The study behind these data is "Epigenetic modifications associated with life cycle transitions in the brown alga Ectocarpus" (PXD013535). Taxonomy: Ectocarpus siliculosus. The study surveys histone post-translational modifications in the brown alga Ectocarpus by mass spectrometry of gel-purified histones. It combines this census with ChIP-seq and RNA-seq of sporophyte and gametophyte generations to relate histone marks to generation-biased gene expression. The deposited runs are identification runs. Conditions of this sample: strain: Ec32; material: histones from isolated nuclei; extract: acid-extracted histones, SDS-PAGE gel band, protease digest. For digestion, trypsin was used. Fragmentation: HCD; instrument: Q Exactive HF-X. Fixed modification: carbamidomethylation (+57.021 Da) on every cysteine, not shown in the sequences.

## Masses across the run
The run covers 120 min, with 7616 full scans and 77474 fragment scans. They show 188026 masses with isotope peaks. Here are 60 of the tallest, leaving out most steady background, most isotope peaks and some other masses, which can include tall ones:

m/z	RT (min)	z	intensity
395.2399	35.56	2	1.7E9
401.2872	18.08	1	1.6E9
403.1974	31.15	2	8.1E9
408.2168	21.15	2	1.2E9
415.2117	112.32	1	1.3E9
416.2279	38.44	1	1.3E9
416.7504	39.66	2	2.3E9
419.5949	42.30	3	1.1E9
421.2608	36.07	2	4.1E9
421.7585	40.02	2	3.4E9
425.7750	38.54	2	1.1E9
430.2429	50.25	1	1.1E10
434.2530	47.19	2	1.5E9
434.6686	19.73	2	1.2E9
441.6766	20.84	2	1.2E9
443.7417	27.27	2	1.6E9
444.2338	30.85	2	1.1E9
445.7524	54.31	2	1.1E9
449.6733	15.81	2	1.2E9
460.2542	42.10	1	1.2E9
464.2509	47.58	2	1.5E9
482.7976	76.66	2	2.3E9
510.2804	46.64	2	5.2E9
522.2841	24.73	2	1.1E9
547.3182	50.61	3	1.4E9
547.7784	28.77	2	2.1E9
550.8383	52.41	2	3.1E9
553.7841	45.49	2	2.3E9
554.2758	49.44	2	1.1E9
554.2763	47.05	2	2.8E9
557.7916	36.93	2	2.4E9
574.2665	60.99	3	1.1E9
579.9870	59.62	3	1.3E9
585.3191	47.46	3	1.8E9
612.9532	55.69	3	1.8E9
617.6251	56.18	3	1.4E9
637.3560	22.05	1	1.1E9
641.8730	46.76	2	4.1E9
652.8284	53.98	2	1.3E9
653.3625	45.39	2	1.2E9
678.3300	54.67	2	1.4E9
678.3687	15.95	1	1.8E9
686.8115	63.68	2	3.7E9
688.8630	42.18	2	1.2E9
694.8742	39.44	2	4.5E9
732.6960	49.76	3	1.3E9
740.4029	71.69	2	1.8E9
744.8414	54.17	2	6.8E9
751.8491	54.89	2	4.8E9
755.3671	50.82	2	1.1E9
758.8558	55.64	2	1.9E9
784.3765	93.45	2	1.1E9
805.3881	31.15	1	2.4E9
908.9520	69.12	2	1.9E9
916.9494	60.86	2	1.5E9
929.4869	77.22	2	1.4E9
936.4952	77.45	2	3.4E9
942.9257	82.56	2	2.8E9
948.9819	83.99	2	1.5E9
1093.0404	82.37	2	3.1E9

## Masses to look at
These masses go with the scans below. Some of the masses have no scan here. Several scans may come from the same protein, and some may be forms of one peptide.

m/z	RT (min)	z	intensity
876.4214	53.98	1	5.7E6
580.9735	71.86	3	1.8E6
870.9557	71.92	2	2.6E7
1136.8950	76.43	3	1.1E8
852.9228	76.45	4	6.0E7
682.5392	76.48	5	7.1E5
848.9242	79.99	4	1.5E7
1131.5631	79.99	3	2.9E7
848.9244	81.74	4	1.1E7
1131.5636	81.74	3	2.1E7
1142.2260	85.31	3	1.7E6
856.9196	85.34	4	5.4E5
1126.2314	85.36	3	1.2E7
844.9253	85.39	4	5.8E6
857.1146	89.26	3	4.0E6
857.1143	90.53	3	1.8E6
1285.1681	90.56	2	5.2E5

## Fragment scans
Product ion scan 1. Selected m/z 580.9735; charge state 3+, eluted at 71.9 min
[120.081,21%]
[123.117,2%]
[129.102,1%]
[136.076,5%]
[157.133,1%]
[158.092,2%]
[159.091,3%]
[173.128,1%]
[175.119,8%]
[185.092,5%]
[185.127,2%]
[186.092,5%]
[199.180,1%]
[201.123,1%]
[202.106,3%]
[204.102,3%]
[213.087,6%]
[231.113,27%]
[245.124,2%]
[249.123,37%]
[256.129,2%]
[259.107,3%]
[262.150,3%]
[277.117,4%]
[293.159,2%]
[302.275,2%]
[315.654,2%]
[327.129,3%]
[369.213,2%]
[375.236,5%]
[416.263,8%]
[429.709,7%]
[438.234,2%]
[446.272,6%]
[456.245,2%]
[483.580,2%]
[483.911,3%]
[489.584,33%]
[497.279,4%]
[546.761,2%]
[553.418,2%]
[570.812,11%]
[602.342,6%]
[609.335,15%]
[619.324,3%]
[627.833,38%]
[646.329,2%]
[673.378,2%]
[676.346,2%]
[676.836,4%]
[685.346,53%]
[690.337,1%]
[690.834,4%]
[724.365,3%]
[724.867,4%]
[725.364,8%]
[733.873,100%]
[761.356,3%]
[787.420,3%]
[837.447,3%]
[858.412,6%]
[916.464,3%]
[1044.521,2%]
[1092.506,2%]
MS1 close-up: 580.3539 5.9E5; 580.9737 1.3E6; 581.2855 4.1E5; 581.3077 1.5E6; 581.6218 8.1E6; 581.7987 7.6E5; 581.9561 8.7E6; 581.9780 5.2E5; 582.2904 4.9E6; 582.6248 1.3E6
Interpretation: GAPSALSIQENAWGLAR (good)
From: Fructose-bisphosphate aldolase (FBA1, D7FNZ9)
Fragment matches: {"y1-NH3": 158.092, "immonium W": 159.091, "y1": 175.119, "y5-NH3++": 293.159, "y4": 416.263, "y5": 602.342, "y6": 673.378, "y7": 787.420, "y8": 916.464, "y9": 1044.521}

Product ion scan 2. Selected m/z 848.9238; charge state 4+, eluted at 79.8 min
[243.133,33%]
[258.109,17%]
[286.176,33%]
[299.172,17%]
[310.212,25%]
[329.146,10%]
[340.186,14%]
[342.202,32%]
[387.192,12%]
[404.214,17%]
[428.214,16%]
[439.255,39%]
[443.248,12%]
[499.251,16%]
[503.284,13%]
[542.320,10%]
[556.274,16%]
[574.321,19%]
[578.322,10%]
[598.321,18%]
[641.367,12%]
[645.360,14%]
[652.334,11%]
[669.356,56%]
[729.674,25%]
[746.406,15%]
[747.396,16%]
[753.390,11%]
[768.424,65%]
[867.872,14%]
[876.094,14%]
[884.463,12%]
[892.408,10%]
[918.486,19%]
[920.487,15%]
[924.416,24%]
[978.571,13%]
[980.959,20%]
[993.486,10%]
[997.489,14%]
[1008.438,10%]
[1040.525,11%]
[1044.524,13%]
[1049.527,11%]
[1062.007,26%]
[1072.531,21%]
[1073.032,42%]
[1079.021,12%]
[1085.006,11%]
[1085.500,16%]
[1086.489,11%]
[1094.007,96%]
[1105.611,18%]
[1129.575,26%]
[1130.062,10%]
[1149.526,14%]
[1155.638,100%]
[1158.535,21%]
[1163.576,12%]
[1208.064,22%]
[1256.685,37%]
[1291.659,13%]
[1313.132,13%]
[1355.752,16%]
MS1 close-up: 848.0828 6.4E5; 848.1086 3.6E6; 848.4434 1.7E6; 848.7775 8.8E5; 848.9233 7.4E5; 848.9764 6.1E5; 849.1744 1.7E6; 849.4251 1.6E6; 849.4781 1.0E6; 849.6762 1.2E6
Interpretation: AVQEAGLVPIVEPEILM(+15.99)DGDHNMATTAAVQEK (firm)
From: Fructose-bisphosphate aldolase (FBA1, D7FNZ9)
Fragment matches: {"internal EI": 243.133, "internal QE": 258.109, "b3": 299.172, "internal LVP": 310.212, "internal QEA": 329.146, "internal PEI": 340.186, "internal IVE": 342.202, "y3-NH3": 387.192, "y3": 404.214, "b4": 428.214, "internal PIVE": 439.255, "b5": 499.251, "y4": 503.284, "b6": 556.274, "y5": 574.321, "a7": 641.367, "y6": 645.360, "b7-NH3": 652.334, "b7": 669.356, "y20+++": 729.674, "y7": 746.406, "b8": 768.424, "y16++": 867.872, "y9": 918.486, "y17++": 924.416, "b10": 978.571, "y18++": 980.959, "y10": 1049.527, "y20-CH4SO++": 1062.007, "y20-H2O++": 1085.006, "y20-NH3++": 1085.500, "y20++": 1094.007, "y21-H2O++": 1149.526, "y21++": 1158.535, "y11": 1163.576, "y22++": 1208.064, "y24++": 1313.132}

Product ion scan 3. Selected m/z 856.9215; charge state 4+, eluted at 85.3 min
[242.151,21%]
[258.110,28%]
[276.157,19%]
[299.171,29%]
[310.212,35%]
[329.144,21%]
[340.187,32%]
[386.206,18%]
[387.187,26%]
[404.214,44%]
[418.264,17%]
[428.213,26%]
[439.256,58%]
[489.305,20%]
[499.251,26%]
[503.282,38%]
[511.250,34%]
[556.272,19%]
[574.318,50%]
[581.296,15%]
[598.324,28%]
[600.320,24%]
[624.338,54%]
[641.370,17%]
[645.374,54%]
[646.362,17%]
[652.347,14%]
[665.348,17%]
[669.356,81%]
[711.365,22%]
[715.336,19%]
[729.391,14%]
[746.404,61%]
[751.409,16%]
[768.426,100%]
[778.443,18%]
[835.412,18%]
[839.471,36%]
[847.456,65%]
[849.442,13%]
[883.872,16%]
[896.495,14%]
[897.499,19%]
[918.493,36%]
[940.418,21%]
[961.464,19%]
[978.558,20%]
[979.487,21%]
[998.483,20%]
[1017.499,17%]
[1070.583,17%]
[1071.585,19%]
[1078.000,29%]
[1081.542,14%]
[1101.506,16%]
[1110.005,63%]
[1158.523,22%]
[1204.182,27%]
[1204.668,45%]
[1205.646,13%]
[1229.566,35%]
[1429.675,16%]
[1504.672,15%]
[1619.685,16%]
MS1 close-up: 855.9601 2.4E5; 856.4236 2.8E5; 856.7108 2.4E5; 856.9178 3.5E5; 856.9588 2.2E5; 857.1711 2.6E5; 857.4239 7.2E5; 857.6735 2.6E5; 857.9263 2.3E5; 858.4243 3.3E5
Relative to scan 2, the neutral mass is about 31.99 Da heavier. Recurring here: scan 2's b7, b8, b10, y3, y4, y5, y7 and y9. Moved by the same mass, divided by the ion's charge: scan 2's y16++ to 883.872, y17++ to 940.418, y20++ to 1110.005.
Interpretation: AVQEAGLVPIVEPEILM(+15.99)DGDHNM(+31.99)ATTAAVQEK (good)
From: Fructose-bisphosphate aldolase (FBA1, D7FNZ9)
Fragment matches: {"internal AGL": 242.151, "internal QE": 258.110, "y2": 276.157, "b3": 299.171, "internal LVP": 310.212, "internal QEA": 329.144, "internal PEI": 340.187, "y3-H2O": 386.206, "y3-NH3": 387.187, "y3": 404.214, "b4": 428.213, "internal PIVE": 439.256, "b5": 499.251, "y4": 503.282, "b6": 556.272, "y5": 574.318, "internal PIVEPE": 665.348, "b7": 669.356, "internal PEILM(+15.99)D": 715.336, "y7": 746.404, "b8-NH3": 751.409, "b8": 768.426, "y8": 847.456, "y16++": 883.872, "y9": 918.493, "y17++": 940.418, "b10": 978.558, "y20-CH4SO++": 1078.000, "y20++": 1110.005, "y14": 1504.672, "y15": 1619.685}

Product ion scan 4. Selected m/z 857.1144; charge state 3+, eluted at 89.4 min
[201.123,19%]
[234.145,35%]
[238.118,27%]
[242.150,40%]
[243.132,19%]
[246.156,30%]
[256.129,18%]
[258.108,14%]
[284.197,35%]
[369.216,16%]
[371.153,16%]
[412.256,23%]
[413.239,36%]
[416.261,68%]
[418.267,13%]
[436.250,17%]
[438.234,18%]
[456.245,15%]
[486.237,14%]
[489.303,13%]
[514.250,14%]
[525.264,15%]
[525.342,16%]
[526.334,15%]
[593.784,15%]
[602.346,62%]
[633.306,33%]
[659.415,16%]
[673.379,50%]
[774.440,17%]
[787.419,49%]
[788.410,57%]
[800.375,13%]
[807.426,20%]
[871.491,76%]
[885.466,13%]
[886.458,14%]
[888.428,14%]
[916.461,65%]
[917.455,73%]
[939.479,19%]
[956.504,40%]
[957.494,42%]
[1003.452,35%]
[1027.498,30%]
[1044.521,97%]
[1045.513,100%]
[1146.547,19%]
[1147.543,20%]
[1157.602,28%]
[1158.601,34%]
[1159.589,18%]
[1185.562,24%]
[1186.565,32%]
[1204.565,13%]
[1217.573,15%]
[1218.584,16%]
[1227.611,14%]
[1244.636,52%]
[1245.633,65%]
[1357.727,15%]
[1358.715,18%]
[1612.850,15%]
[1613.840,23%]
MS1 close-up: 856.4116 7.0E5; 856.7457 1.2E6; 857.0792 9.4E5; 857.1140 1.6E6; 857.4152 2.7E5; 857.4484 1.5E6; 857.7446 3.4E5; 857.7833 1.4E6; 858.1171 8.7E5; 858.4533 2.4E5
Interpretation: AVLQ(+0.98)ITSDGAPSALSIQENAWGLAR (speculative) or AVLQITSDGAPSALSIQ(+0.98)ENAWGLAR (speculative) or AVLQITSDGAPSALSIQENAWGLAR with an M+1 precursor (speculative)
From: Fructose-bisphosphate aldolase (FBA1, D7FNZ9), if the peptide is right
Fragment matches, assuming the first: {"internal APS-H2O": 238.118, "internal GLA": 242.150, "y2": 246.156, "internal APS": 256.129, "b3": 284.197, "internal PSAL": 369.216, "b4": 413.239, "y4": 416.261, "internal PSALS": 456.245, "y9-NH3++": 514.250, "y5": 602.346, "y6": 673.379, "y7": 787.419, "b9": 886.458, "y8": 916.461, "b10-H2O": 939.479, "b10": 957.494, "y9-NH3": 1027.498, "y9": 1044.521, "y10": 1157.602, "y10 isotope": 1158.601, "y11-NH3": 1227.611, "y11": 1244.636, "y11 isotope": 1245.633, "y12": 1357.727, "y15": 1612.850, "y15 isotope": 1613.840}

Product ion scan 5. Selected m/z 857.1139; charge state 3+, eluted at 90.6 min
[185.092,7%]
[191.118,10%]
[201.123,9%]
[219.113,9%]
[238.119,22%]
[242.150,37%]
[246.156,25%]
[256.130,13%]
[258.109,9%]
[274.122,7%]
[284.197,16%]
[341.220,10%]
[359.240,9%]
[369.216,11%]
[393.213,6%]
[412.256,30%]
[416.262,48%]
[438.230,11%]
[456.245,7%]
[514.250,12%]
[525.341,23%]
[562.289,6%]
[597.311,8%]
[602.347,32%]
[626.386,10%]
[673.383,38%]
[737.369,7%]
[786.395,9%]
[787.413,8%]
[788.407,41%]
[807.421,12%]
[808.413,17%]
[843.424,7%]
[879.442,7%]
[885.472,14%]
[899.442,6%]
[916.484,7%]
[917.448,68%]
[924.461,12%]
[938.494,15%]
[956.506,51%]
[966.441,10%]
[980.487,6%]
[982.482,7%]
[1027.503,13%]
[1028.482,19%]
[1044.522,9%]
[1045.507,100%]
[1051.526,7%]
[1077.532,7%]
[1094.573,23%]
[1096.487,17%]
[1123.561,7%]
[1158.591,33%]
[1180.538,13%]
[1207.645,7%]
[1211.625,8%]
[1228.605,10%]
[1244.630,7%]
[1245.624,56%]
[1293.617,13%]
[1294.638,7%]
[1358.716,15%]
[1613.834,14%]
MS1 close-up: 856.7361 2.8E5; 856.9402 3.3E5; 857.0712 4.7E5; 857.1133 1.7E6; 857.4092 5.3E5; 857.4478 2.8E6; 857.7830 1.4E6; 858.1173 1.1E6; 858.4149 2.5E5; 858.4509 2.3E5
Relative to scan 1, this peptide measures about 828.42 Da heavier. Shared peaks include that scan's y4, y5 and y6.
Interpretation: AVLQITSDGAPSALSIQEN(+0.98)AWGLAR (firm)
From: Fructose-bisphosphate aldolase (FBA1, D7FNZ9)
Fragment matches: {"internal PS": 185.092, "internal LS": 201.123, "internal APS-H2O": 238.119, "internal LQ": 242.150, "y2": 246.156, "internal APS": 256.130, "internal QE": 258.109, "b3": 284.197, "internal VLQ": 341.220, "y3": 359.240, "internal PSAL": 369.216, "b4": 412.256, "y4": 416.262, "internal PSALS": 456.245, "y9-H2O++": 514.250, "b5": 525.341, "y5": 602.347, "b6": 626.386, "y6": 673.383, "y7": 788.407, "y15++": 807.421, "b9": 885.472, "y8-H2O": 899.442, "y8": 917.448, "b10-H2O": 938.494, "b10": 956.506, "y9-H2O": 1027.503, "y9-NH3": 1028.482, "y9": 1045.507, "b12-NH3": 1123.561, "y10": 1158.591, "b13": 1211.625, "y11-NH3": 1228.605, "y11": 1245.624, "y12": 1358.716, "y15": 1613.834}

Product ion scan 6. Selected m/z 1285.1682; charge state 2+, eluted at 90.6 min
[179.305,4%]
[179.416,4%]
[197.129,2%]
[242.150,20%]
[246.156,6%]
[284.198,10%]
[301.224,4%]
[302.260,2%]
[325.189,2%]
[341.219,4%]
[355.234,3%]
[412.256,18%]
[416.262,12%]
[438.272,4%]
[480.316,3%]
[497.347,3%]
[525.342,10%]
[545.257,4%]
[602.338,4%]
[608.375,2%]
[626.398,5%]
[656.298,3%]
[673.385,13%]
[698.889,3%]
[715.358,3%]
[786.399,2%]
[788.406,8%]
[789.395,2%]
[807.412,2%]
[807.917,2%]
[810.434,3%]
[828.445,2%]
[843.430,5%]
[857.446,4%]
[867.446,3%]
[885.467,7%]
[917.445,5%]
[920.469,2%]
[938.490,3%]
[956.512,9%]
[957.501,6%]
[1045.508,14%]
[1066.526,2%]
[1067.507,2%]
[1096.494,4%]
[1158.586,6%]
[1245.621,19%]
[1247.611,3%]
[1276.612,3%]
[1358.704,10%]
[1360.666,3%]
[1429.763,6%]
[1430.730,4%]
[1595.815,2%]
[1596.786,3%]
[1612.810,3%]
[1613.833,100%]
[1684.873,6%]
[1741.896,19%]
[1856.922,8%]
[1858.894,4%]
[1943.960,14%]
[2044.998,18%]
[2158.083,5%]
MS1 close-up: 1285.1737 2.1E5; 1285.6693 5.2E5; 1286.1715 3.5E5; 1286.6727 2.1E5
The same neutral mass as scan 5, at another charge and at about the same time. Recurring here: scan 5's y7, y8, y9, y10, y11, y12, y15 and y15++.
Interpretation: AVLQITSDGAPSALSIQEN(+0.98)AWGLAR (firm)
From: Fructose-bisphosphate aldolase (FBA1, D7FNZ9)
Fragment matches: {"internal LQ": 242.150, "y2": 246.156, "b3": 284.198, "internal VLQ": 341.219, "internal LQI": 355.234, "b4": 412.256, "y4": 416.262, "a5": 497.347, "b5": 525.342, "y5": 602.338, "b6-H2O": 608.375, "b6": 626.398, "y6": 673.385, "y7": 788.406, "y15++": 807.412, "y15++ isotope": 807.917, "b8-H2O": 810.434, "b8": 828.445, "b9-H2O": 867.446, "b9": 885.467, "y8": 917.445, "b10-H2O": 938.490, "b10": 956.512, "y9": 1045.508, "y10": 1158.586, "y11": 1245.621, "y12": 1358.704, "y13": 1429.763, "y15-H2O": 1595.815, "y15-NH3": 1596.786, "y15": 1613.833, "y16": 1684.873, "y17": 1741.896, "y18": 1856.922, "y19": 1943.960, "y20": 2044.998, "y21": 2158.083}

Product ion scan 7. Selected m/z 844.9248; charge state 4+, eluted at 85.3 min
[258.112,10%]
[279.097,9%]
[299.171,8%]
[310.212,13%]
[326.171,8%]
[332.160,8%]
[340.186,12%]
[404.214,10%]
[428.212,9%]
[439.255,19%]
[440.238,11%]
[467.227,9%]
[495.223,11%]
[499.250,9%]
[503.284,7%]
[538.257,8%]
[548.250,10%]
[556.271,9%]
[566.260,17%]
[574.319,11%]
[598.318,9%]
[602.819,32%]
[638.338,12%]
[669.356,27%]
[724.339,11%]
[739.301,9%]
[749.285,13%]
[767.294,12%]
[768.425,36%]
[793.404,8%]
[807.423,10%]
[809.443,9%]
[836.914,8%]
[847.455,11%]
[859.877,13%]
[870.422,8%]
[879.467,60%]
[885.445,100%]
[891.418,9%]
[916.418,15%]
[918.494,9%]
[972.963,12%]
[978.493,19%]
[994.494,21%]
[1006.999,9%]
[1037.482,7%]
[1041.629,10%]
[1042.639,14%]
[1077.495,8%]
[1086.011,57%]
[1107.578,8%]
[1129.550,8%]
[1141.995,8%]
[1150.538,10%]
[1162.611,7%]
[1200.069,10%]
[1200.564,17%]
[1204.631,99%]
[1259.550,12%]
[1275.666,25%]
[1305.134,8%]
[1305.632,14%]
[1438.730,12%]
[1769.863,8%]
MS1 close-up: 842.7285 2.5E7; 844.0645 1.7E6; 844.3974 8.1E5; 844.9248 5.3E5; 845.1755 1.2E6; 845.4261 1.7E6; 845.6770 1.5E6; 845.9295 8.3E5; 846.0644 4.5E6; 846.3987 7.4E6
Relative to scan 2, the neutral mass is about 16.00 Da lighter. Shared peaks include scan 2's b5, b6, b7, b8, y3, y4, y5 and y9. Shifted by that mass, divided by the ion's charge: scan 2's y16++ to 859.877, y17++ to 916.418, y18++ to 972.963, y20++ to 1086.011, y20+++ to 724.339.
Interpretation: AVQEAGLVPIVEPEILMDGDHNMATTAAVQEK (firm)
From: Fructose-bisphosphate aldolase (FBA1, D7FNZ9)
Fragment matches: {"b3": 299.171, "internal LVP": 310.212, "internal VEP": 326.171, "internal PEI": 340.186, "y3": 404.214, "b4": 428.212, "internal PIVE": 439.255, "b5": 499.250, "y4": 503.284, "b6-H2O": 538.257, "b6": 556.271, "y5": 574.319, "b7": 669.356, "y20+++": 724.339, "b8": 768.425, "y8": 847.455, "y16++": 859.877, "y24+++": 870.422, "y17++": 916.418, "y9": 918.494, "y18++": 972.963, "y19++": 1037.482, "y20-NH3++": 1077.495, "y20++": 1086.011, "y21++": 1150.538, "y22++": 1200.069, "y22++ isotope": 1200.564, "y24++": 1305.134, "y24++ isotope": 1305.632}

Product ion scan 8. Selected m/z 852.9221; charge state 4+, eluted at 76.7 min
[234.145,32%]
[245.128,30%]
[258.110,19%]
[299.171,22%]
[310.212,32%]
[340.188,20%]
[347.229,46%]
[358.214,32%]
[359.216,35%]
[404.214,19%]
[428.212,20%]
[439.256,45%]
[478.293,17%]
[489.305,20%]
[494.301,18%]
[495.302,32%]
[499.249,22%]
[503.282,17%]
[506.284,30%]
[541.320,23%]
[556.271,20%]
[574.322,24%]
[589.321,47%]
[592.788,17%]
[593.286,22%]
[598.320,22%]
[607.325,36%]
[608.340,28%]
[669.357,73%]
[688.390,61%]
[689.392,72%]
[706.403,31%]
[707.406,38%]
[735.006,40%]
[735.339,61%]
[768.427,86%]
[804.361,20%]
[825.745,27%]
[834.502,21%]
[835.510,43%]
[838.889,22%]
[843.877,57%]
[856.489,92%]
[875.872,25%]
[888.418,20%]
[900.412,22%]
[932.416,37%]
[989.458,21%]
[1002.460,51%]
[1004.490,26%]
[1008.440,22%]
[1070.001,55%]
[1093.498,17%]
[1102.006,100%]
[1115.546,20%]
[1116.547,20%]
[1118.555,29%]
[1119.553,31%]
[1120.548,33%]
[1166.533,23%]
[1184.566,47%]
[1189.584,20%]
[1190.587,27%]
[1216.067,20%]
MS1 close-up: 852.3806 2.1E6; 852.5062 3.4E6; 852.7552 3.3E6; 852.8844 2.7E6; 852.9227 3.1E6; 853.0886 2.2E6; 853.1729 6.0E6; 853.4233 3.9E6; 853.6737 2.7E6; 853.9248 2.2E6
Against scan 2, the neutral mass is about 15.99 Da heavier. The peaks in common include scan 2's b4, b5, b6, b7, b8, y3, y4 and y5. Moved by the same mass, divided by the ion's charge: that scan's y16++ to 875.872, y17++ to 932.416, y20++ to 1102.006, y20+++ to 735.006, y21++ to 1166.533.
Interpretation: AVQEAGLVPIVEPEILM(+15.99)DGDHNM(+15.99)ATTAAVQEK (good)
From: Fructose-bisphosphate aldolase (FBA1, D7FNZ9)
Fragment matches: {"internal EAG": 258.110, "b3": 299.171, "internal LVP": 310.212, "internal PEI": 340.188, "y3": 404.214, "b4": 428.212, "internal PIVE": 439.256, "b5": 499.249, "y4": 503.282, "b6": 556.271, "y5": 574.322, "b7": 669.357, "y20+++": 735.006, "y20+++ isotope": 735.339, "b8": 768.427, "y16-CH4SO++": 843.877, "y16++": 875.872, "y17-CH4SO++": 900.412, "y17++": 932.416, "y20-CH4SO++": 1070.001, "y20-NH3++": 1093.498, "y20++": 1102.006, "b21++": 1115.546, "y21++": 1166.533, "y22++": 1216.067}

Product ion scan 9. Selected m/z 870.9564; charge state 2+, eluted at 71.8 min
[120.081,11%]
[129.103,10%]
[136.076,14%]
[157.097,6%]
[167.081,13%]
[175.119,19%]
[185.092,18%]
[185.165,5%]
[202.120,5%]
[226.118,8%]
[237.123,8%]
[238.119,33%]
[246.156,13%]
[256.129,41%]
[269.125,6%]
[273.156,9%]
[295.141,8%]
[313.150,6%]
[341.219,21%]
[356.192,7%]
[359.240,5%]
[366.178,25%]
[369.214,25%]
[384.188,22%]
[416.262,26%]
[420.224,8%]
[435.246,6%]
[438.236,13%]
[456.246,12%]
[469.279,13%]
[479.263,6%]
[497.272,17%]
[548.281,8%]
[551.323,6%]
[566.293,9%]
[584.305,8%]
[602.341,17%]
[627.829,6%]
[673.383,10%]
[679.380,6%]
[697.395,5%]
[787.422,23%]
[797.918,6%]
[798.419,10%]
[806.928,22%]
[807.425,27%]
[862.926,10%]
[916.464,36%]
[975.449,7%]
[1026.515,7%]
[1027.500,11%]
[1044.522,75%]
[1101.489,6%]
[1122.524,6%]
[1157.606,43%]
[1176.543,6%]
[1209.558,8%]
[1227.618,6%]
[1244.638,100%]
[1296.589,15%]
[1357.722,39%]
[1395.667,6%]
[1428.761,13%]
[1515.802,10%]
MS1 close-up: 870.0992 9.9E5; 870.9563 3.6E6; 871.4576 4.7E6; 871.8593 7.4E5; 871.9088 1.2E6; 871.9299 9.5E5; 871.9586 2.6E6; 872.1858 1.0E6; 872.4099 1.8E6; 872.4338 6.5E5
The same neutral mass as scan 1, at another charge and at about the same time. The peaks in common include scan 1's y1, y4, y5, y6, y7, y8 and y9.
Interpretation: GAPSALSIQENAWGLAR (firm)
From: Fructose-bisphosphate aldolase (FBA1, D7FNZ9)
Fragment matches: {"internal PS-CO": 157.097, "internal PS-H2O": 167.081, "y1": 175.119, "internal PS": 185.092, "b3": 226.118, "internal APS-H2O": 238.119, "y2": 246.156, "internal APS": 256.129, "b4-H2O": 295.141, "b4": 313.150, "a5": 356.192, "y3": 359.240, "b5-H2O": 366.178, "internal PSAL": 369.214, "b5": 384.188, "y4": 416.262, "internal PSALS": 456.246, "a6": 469.279, "b6-H2O": 479.263, "b6": 497.272, "b7-H2O": 566.293, "b7": 584.305, "y5": 602.341, "y6": 673.383, "b8-H2O": 679.380, "y7": 787.422, "y15-H2O++": 797.918, "y15-NH3++": 798.419, "y15++": 806.928, "y15++ isotope": 807.425, "y8": 916.464, "y9-H2O": 1026.515, "y9-NH3": 1027.500, "y9": 1044.522, "y10": 1157.606, "y11-NH3": 1227.618, "y11": 1244.638, "y12": 1357.722, "y13": 1428.761, "y14": 1515.802}

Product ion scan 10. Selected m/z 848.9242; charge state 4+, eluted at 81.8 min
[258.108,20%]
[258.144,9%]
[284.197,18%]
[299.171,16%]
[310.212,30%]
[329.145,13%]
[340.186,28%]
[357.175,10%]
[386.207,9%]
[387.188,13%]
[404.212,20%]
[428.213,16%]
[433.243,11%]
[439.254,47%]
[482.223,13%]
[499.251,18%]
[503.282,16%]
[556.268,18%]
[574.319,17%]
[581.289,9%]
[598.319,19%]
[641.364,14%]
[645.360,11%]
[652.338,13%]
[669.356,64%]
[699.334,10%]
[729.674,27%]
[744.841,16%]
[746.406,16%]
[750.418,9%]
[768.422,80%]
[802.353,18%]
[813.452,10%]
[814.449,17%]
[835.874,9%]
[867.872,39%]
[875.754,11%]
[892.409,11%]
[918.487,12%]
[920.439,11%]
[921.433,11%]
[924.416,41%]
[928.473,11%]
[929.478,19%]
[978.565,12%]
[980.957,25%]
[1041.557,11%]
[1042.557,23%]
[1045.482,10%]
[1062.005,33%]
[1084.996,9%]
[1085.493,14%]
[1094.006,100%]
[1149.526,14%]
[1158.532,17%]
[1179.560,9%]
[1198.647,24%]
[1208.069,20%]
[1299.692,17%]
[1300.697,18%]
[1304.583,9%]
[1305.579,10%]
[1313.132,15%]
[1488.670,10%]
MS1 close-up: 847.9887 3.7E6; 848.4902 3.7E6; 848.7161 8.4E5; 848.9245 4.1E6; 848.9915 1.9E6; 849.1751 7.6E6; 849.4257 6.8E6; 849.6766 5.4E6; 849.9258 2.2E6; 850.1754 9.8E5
Same precursor as scan 2, but 2 min later. A modification may sit on another residue here, which would move the fragments between the two sites. The peaks in common include that scan's y16++, y17++, y18++, y20++, y20+++, y21++, y22++ and y24++.
Interpretation: AVQEAGLVPIVEPEILMDGDHNM(+15.99)ATTAAVQEK (firm)
From: Fructose-bisphosphate aldolase (FBA1, D7FNZ9)
Fragment matches: {"internal QE": 258.108, "y2-H2O": 258.144, "b3": 299.171, "internal LVP": 310.212, "internal QEA": 329.145, "internal PEI": 340.186, "internal VQE": 357.175, "y3-H2O": 386.207, "y3-NH3": 387.188, "y3": 404.212, "b4": 428.213, "internal PIVE": 439.254, "b5-NH3": 482.223, "b5": 499.251, "y4": 503.282, "b6": 556.268, "y5": 574.319, "y11-H2O++": 581.289, "a7": 641.364, "y6": 645.360, "b7": 669.356, "internal PEILMD": 699.334, "y20+++": 729.674, "y14++": 744.841, "y7": 746.406, "b8-H2O": 750.418, "b8": 768.422, "y15++": 802.353, "y16-CH4SO++": 835.874, "y16++": 867.872, "y24+++": 875.754, "y9": 918.487, "y17++": 924.416, "b10": 978.565, "y18++": 980.957, "y19++": 1045.482, "y20-CH4SO++": 1062.005, "y20-H2O++": 1084.996, "y20-NH3++": 1085.493, "y20++": 1094.006, "y21-H2O++": 1149.526, "y21++": 1158.532, "y11": 1179.560, "y22++": 1208.069, "y24++": 1313.132, "y14": 1488.670}

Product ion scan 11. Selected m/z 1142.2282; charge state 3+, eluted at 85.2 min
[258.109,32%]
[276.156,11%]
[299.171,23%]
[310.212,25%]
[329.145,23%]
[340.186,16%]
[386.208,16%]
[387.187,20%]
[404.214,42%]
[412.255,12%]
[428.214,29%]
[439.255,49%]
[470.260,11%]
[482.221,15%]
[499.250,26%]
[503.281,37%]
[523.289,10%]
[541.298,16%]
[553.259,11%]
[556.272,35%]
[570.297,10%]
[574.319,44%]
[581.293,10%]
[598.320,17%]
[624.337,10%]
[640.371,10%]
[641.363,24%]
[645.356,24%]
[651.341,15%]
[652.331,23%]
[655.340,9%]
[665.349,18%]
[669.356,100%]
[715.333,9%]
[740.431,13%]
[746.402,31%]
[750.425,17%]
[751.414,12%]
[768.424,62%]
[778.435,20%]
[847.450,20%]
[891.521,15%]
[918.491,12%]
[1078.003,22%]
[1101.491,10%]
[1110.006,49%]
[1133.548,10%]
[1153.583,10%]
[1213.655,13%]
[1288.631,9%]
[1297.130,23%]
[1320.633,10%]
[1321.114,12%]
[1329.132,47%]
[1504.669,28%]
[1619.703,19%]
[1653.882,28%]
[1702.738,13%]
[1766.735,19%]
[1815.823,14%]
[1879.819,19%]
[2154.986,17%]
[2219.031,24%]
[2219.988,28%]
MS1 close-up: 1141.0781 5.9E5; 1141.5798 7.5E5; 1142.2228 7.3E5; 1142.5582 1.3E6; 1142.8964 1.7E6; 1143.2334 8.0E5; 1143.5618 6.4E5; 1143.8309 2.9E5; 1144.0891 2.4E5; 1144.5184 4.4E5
The same neutral mass as scan 3, at another charge and at about the same time. The peaks in common include that scan's y4, y5, y7, y8, y9, y14, y15 and y20++.
Interpretation: AVQEAGLVPIVEPEILM(+15.99)DGDHNM(+31.99)ATTAAVQEK (good)
From: Fructose-bisphosphate aldolase (FBA1, D7FNZ9)
Fragment matches: {"internal QE": 258.109, "y2": 276.156, "b3": 299.171, "internal LVP": 310.212, "internal QEA": 329.145, "internal PEI": 340.186, "y3-H2O": 386.208, "y3-NH3": 387.187, "y3": 404.214, "b4": 428.214, "internal PIVE": 439.255, "b5-NH3": 482.221, "b5": 499.250, "y4": 503.281, "b6": 556.272, "y5": 574.319, "a7": 641.363, "y6": 645.356, "b7-H2O": 651.341, "b7-NH3": 652.331, "internal PIVEPE": 665.349, "b7": 669.356, "internal PEILM(+15.99)D": 715.333, "a8": 740.431, "y7": 746.402, "b8": 768.424, "y8": 847.450, "y9": 918.491, "y20-CH4SO++": 1078.003, "y20-NH3++": 1101.491, "y20++": 1110.006, "y24-CH4SO++": 1297.130, "y24++": 1329.132, "y14": 1504.669, "y15": 1619.703, "y16-CH4SO": 1702.738, "y16": 1766.735, "y17-CH4SO": 1815.823, "y17": 1879.819, "y20-CH4SO": 2154.986}

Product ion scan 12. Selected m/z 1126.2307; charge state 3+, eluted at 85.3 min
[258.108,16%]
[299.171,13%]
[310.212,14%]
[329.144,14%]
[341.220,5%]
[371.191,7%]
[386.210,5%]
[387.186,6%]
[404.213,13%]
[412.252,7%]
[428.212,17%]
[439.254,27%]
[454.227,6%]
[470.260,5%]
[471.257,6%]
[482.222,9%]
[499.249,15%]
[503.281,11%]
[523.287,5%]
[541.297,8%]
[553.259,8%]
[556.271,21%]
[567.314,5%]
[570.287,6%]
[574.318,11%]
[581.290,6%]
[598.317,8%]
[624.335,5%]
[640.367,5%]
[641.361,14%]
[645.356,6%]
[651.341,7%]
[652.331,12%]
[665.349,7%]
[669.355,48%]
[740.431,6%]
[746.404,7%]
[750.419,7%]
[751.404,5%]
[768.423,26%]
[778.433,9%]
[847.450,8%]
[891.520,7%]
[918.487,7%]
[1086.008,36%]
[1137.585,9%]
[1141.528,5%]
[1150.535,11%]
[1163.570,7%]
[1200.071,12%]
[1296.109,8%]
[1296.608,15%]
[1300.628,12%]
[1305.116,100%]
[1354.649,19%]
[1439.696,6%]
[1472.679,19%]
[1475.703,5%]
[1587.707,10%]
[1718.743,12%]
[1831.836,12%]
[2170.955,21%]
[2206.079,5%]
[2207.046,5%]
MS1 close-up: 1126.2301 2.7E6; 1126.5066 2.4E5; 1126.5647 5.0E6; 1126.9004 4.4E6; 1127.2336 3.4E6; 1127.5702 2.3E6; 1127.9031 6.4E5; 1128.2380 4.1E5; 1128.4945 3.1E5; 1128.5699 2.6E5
The same neutral mass as scan 7, at another charge and at about the same time. The peaks in common include that scan's y3, y4, y5, y8, y9, y20++, y21++ and y22++.
Interpretation: AVQEAGLVPIVEPEILMDGDHNMATTAAVQEK (firm)
From: Fructose-bisphosphate aldolase (FBA1, D7FNZ9)
Fragment matches: {"internal QE": 258.108, "b3": 299.171, "internal LVP": 310.212, "internal QEA": 329.144, "internal AGLV": 341.220, "internal EAGL": 371.191, "y3-NH3": 387.186, "y3": 404.213, "b4": 428.212, "internal PIVE": 439.254, "a5": 471.257, "b5-NH3": 482.222, "b5": 499.249, "y4": 503.281, "b6": 556.271, "y5": 574.318, "a7": 641.361, "y6": 645.356, "b7-H2O": 651.341, "b7-NH3": 652.331, "internal PIVEPE": 665.349, "b7": 669.355, "a8": 740.431, "y7": 746.404, "b8-H2O": 750.419, "b8-NH3": 751.404, "b8": 768.423, "y8": 847.450, "y9": 918.487, "y20++": 1086.008, "y21-H2O++": 1141.528, "y21++": 1150.535, "y11": 1163.570, "y22++": 1200.071, "y24-NH3++": 1296.608, "y12": 1300.628, "y14": 1472.679, "y15": 1587.707, "y16": 1718.743, "y17": 1831.836}

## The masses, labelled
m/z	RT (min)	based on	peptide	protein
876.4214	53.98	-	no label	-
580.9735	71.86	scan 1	GAPSALSIQENAWGLAR	FBA1
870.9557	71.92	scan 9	GAPSALSIQENAWGLAR	FBA1
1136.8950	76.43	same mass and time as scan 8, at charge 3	AVQEAGLVPIVEPEILM(+15.99)DGDHNM(+15.99)ATTAAVQEK	FBA1
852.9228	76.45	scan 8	AVQEAGLVPIVEPEILM(+15.99)DGDHNM(+15.99)ATTAAVQEK	FBA1
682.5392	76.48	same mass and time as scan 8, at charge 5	AVQEAGLVPIVEPEILM(+15.99)DGDHNM(+15.99)ATTAAVQEK	FBA1
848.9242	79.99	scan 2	AVQEAGLVPIVEPEILM(+15.99)DGDHNMATTAAVQEK	FBA1
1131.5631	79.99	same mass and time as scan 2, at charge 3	AVQEAGLVPIVEPEILM(+15.99)DGDHNMATTAAVQEK	FBA1
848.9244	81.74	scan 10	AVQEAGLVPIVEPEILMDGDHNM(+15.99)ATTAAVQEK	FBA1
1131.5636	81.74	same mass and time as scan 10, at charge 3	AVQEAGLVPIVEPEILMDGDHNM(+15.99)ATTAAVQEK	FBA1
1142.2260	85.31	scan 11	AVQEAGLVPIVEPEILM(+15.99)DGDHNM(+31.99)ATTAAVQEK	FBA1
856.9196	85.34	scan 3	AVQEAGLVPIVEPEILM(+15.99)DGDHNM(+31.99)ATTAAVQEK	FBA1
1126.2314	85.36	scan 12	AVQEAGLVPIVEPEILMDGDHNMATTAAVQEK	FBA1
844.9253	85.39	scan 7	AVQEAGLVPIVEPEILMDGDHNMATTAAVQEK	FBA1
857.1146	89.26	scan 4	AVLQ(+0.98)ITSDGAPSALSIQENAWGLAR (only a guess)	FBA1, if the peptide is right
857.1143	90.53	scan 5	AVLQITSDGAPSALSIQEN(+0.98)AWGLAR	FBA1
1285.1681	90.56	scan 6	AVLQITSDGAPSALSIQEN(+0.98)AWGLAR	FBA1

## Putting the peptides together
- Scans 1, 2, 3, 5, 6, 7, 8, 9, 10, 11 and 12: 3 peptides of Fructose-bisphosphate aldolase (FBA1, D7FNZ9). These scans cover residues 184-208 and 212-243 of its 397 residues. Scan 4 may belong here too.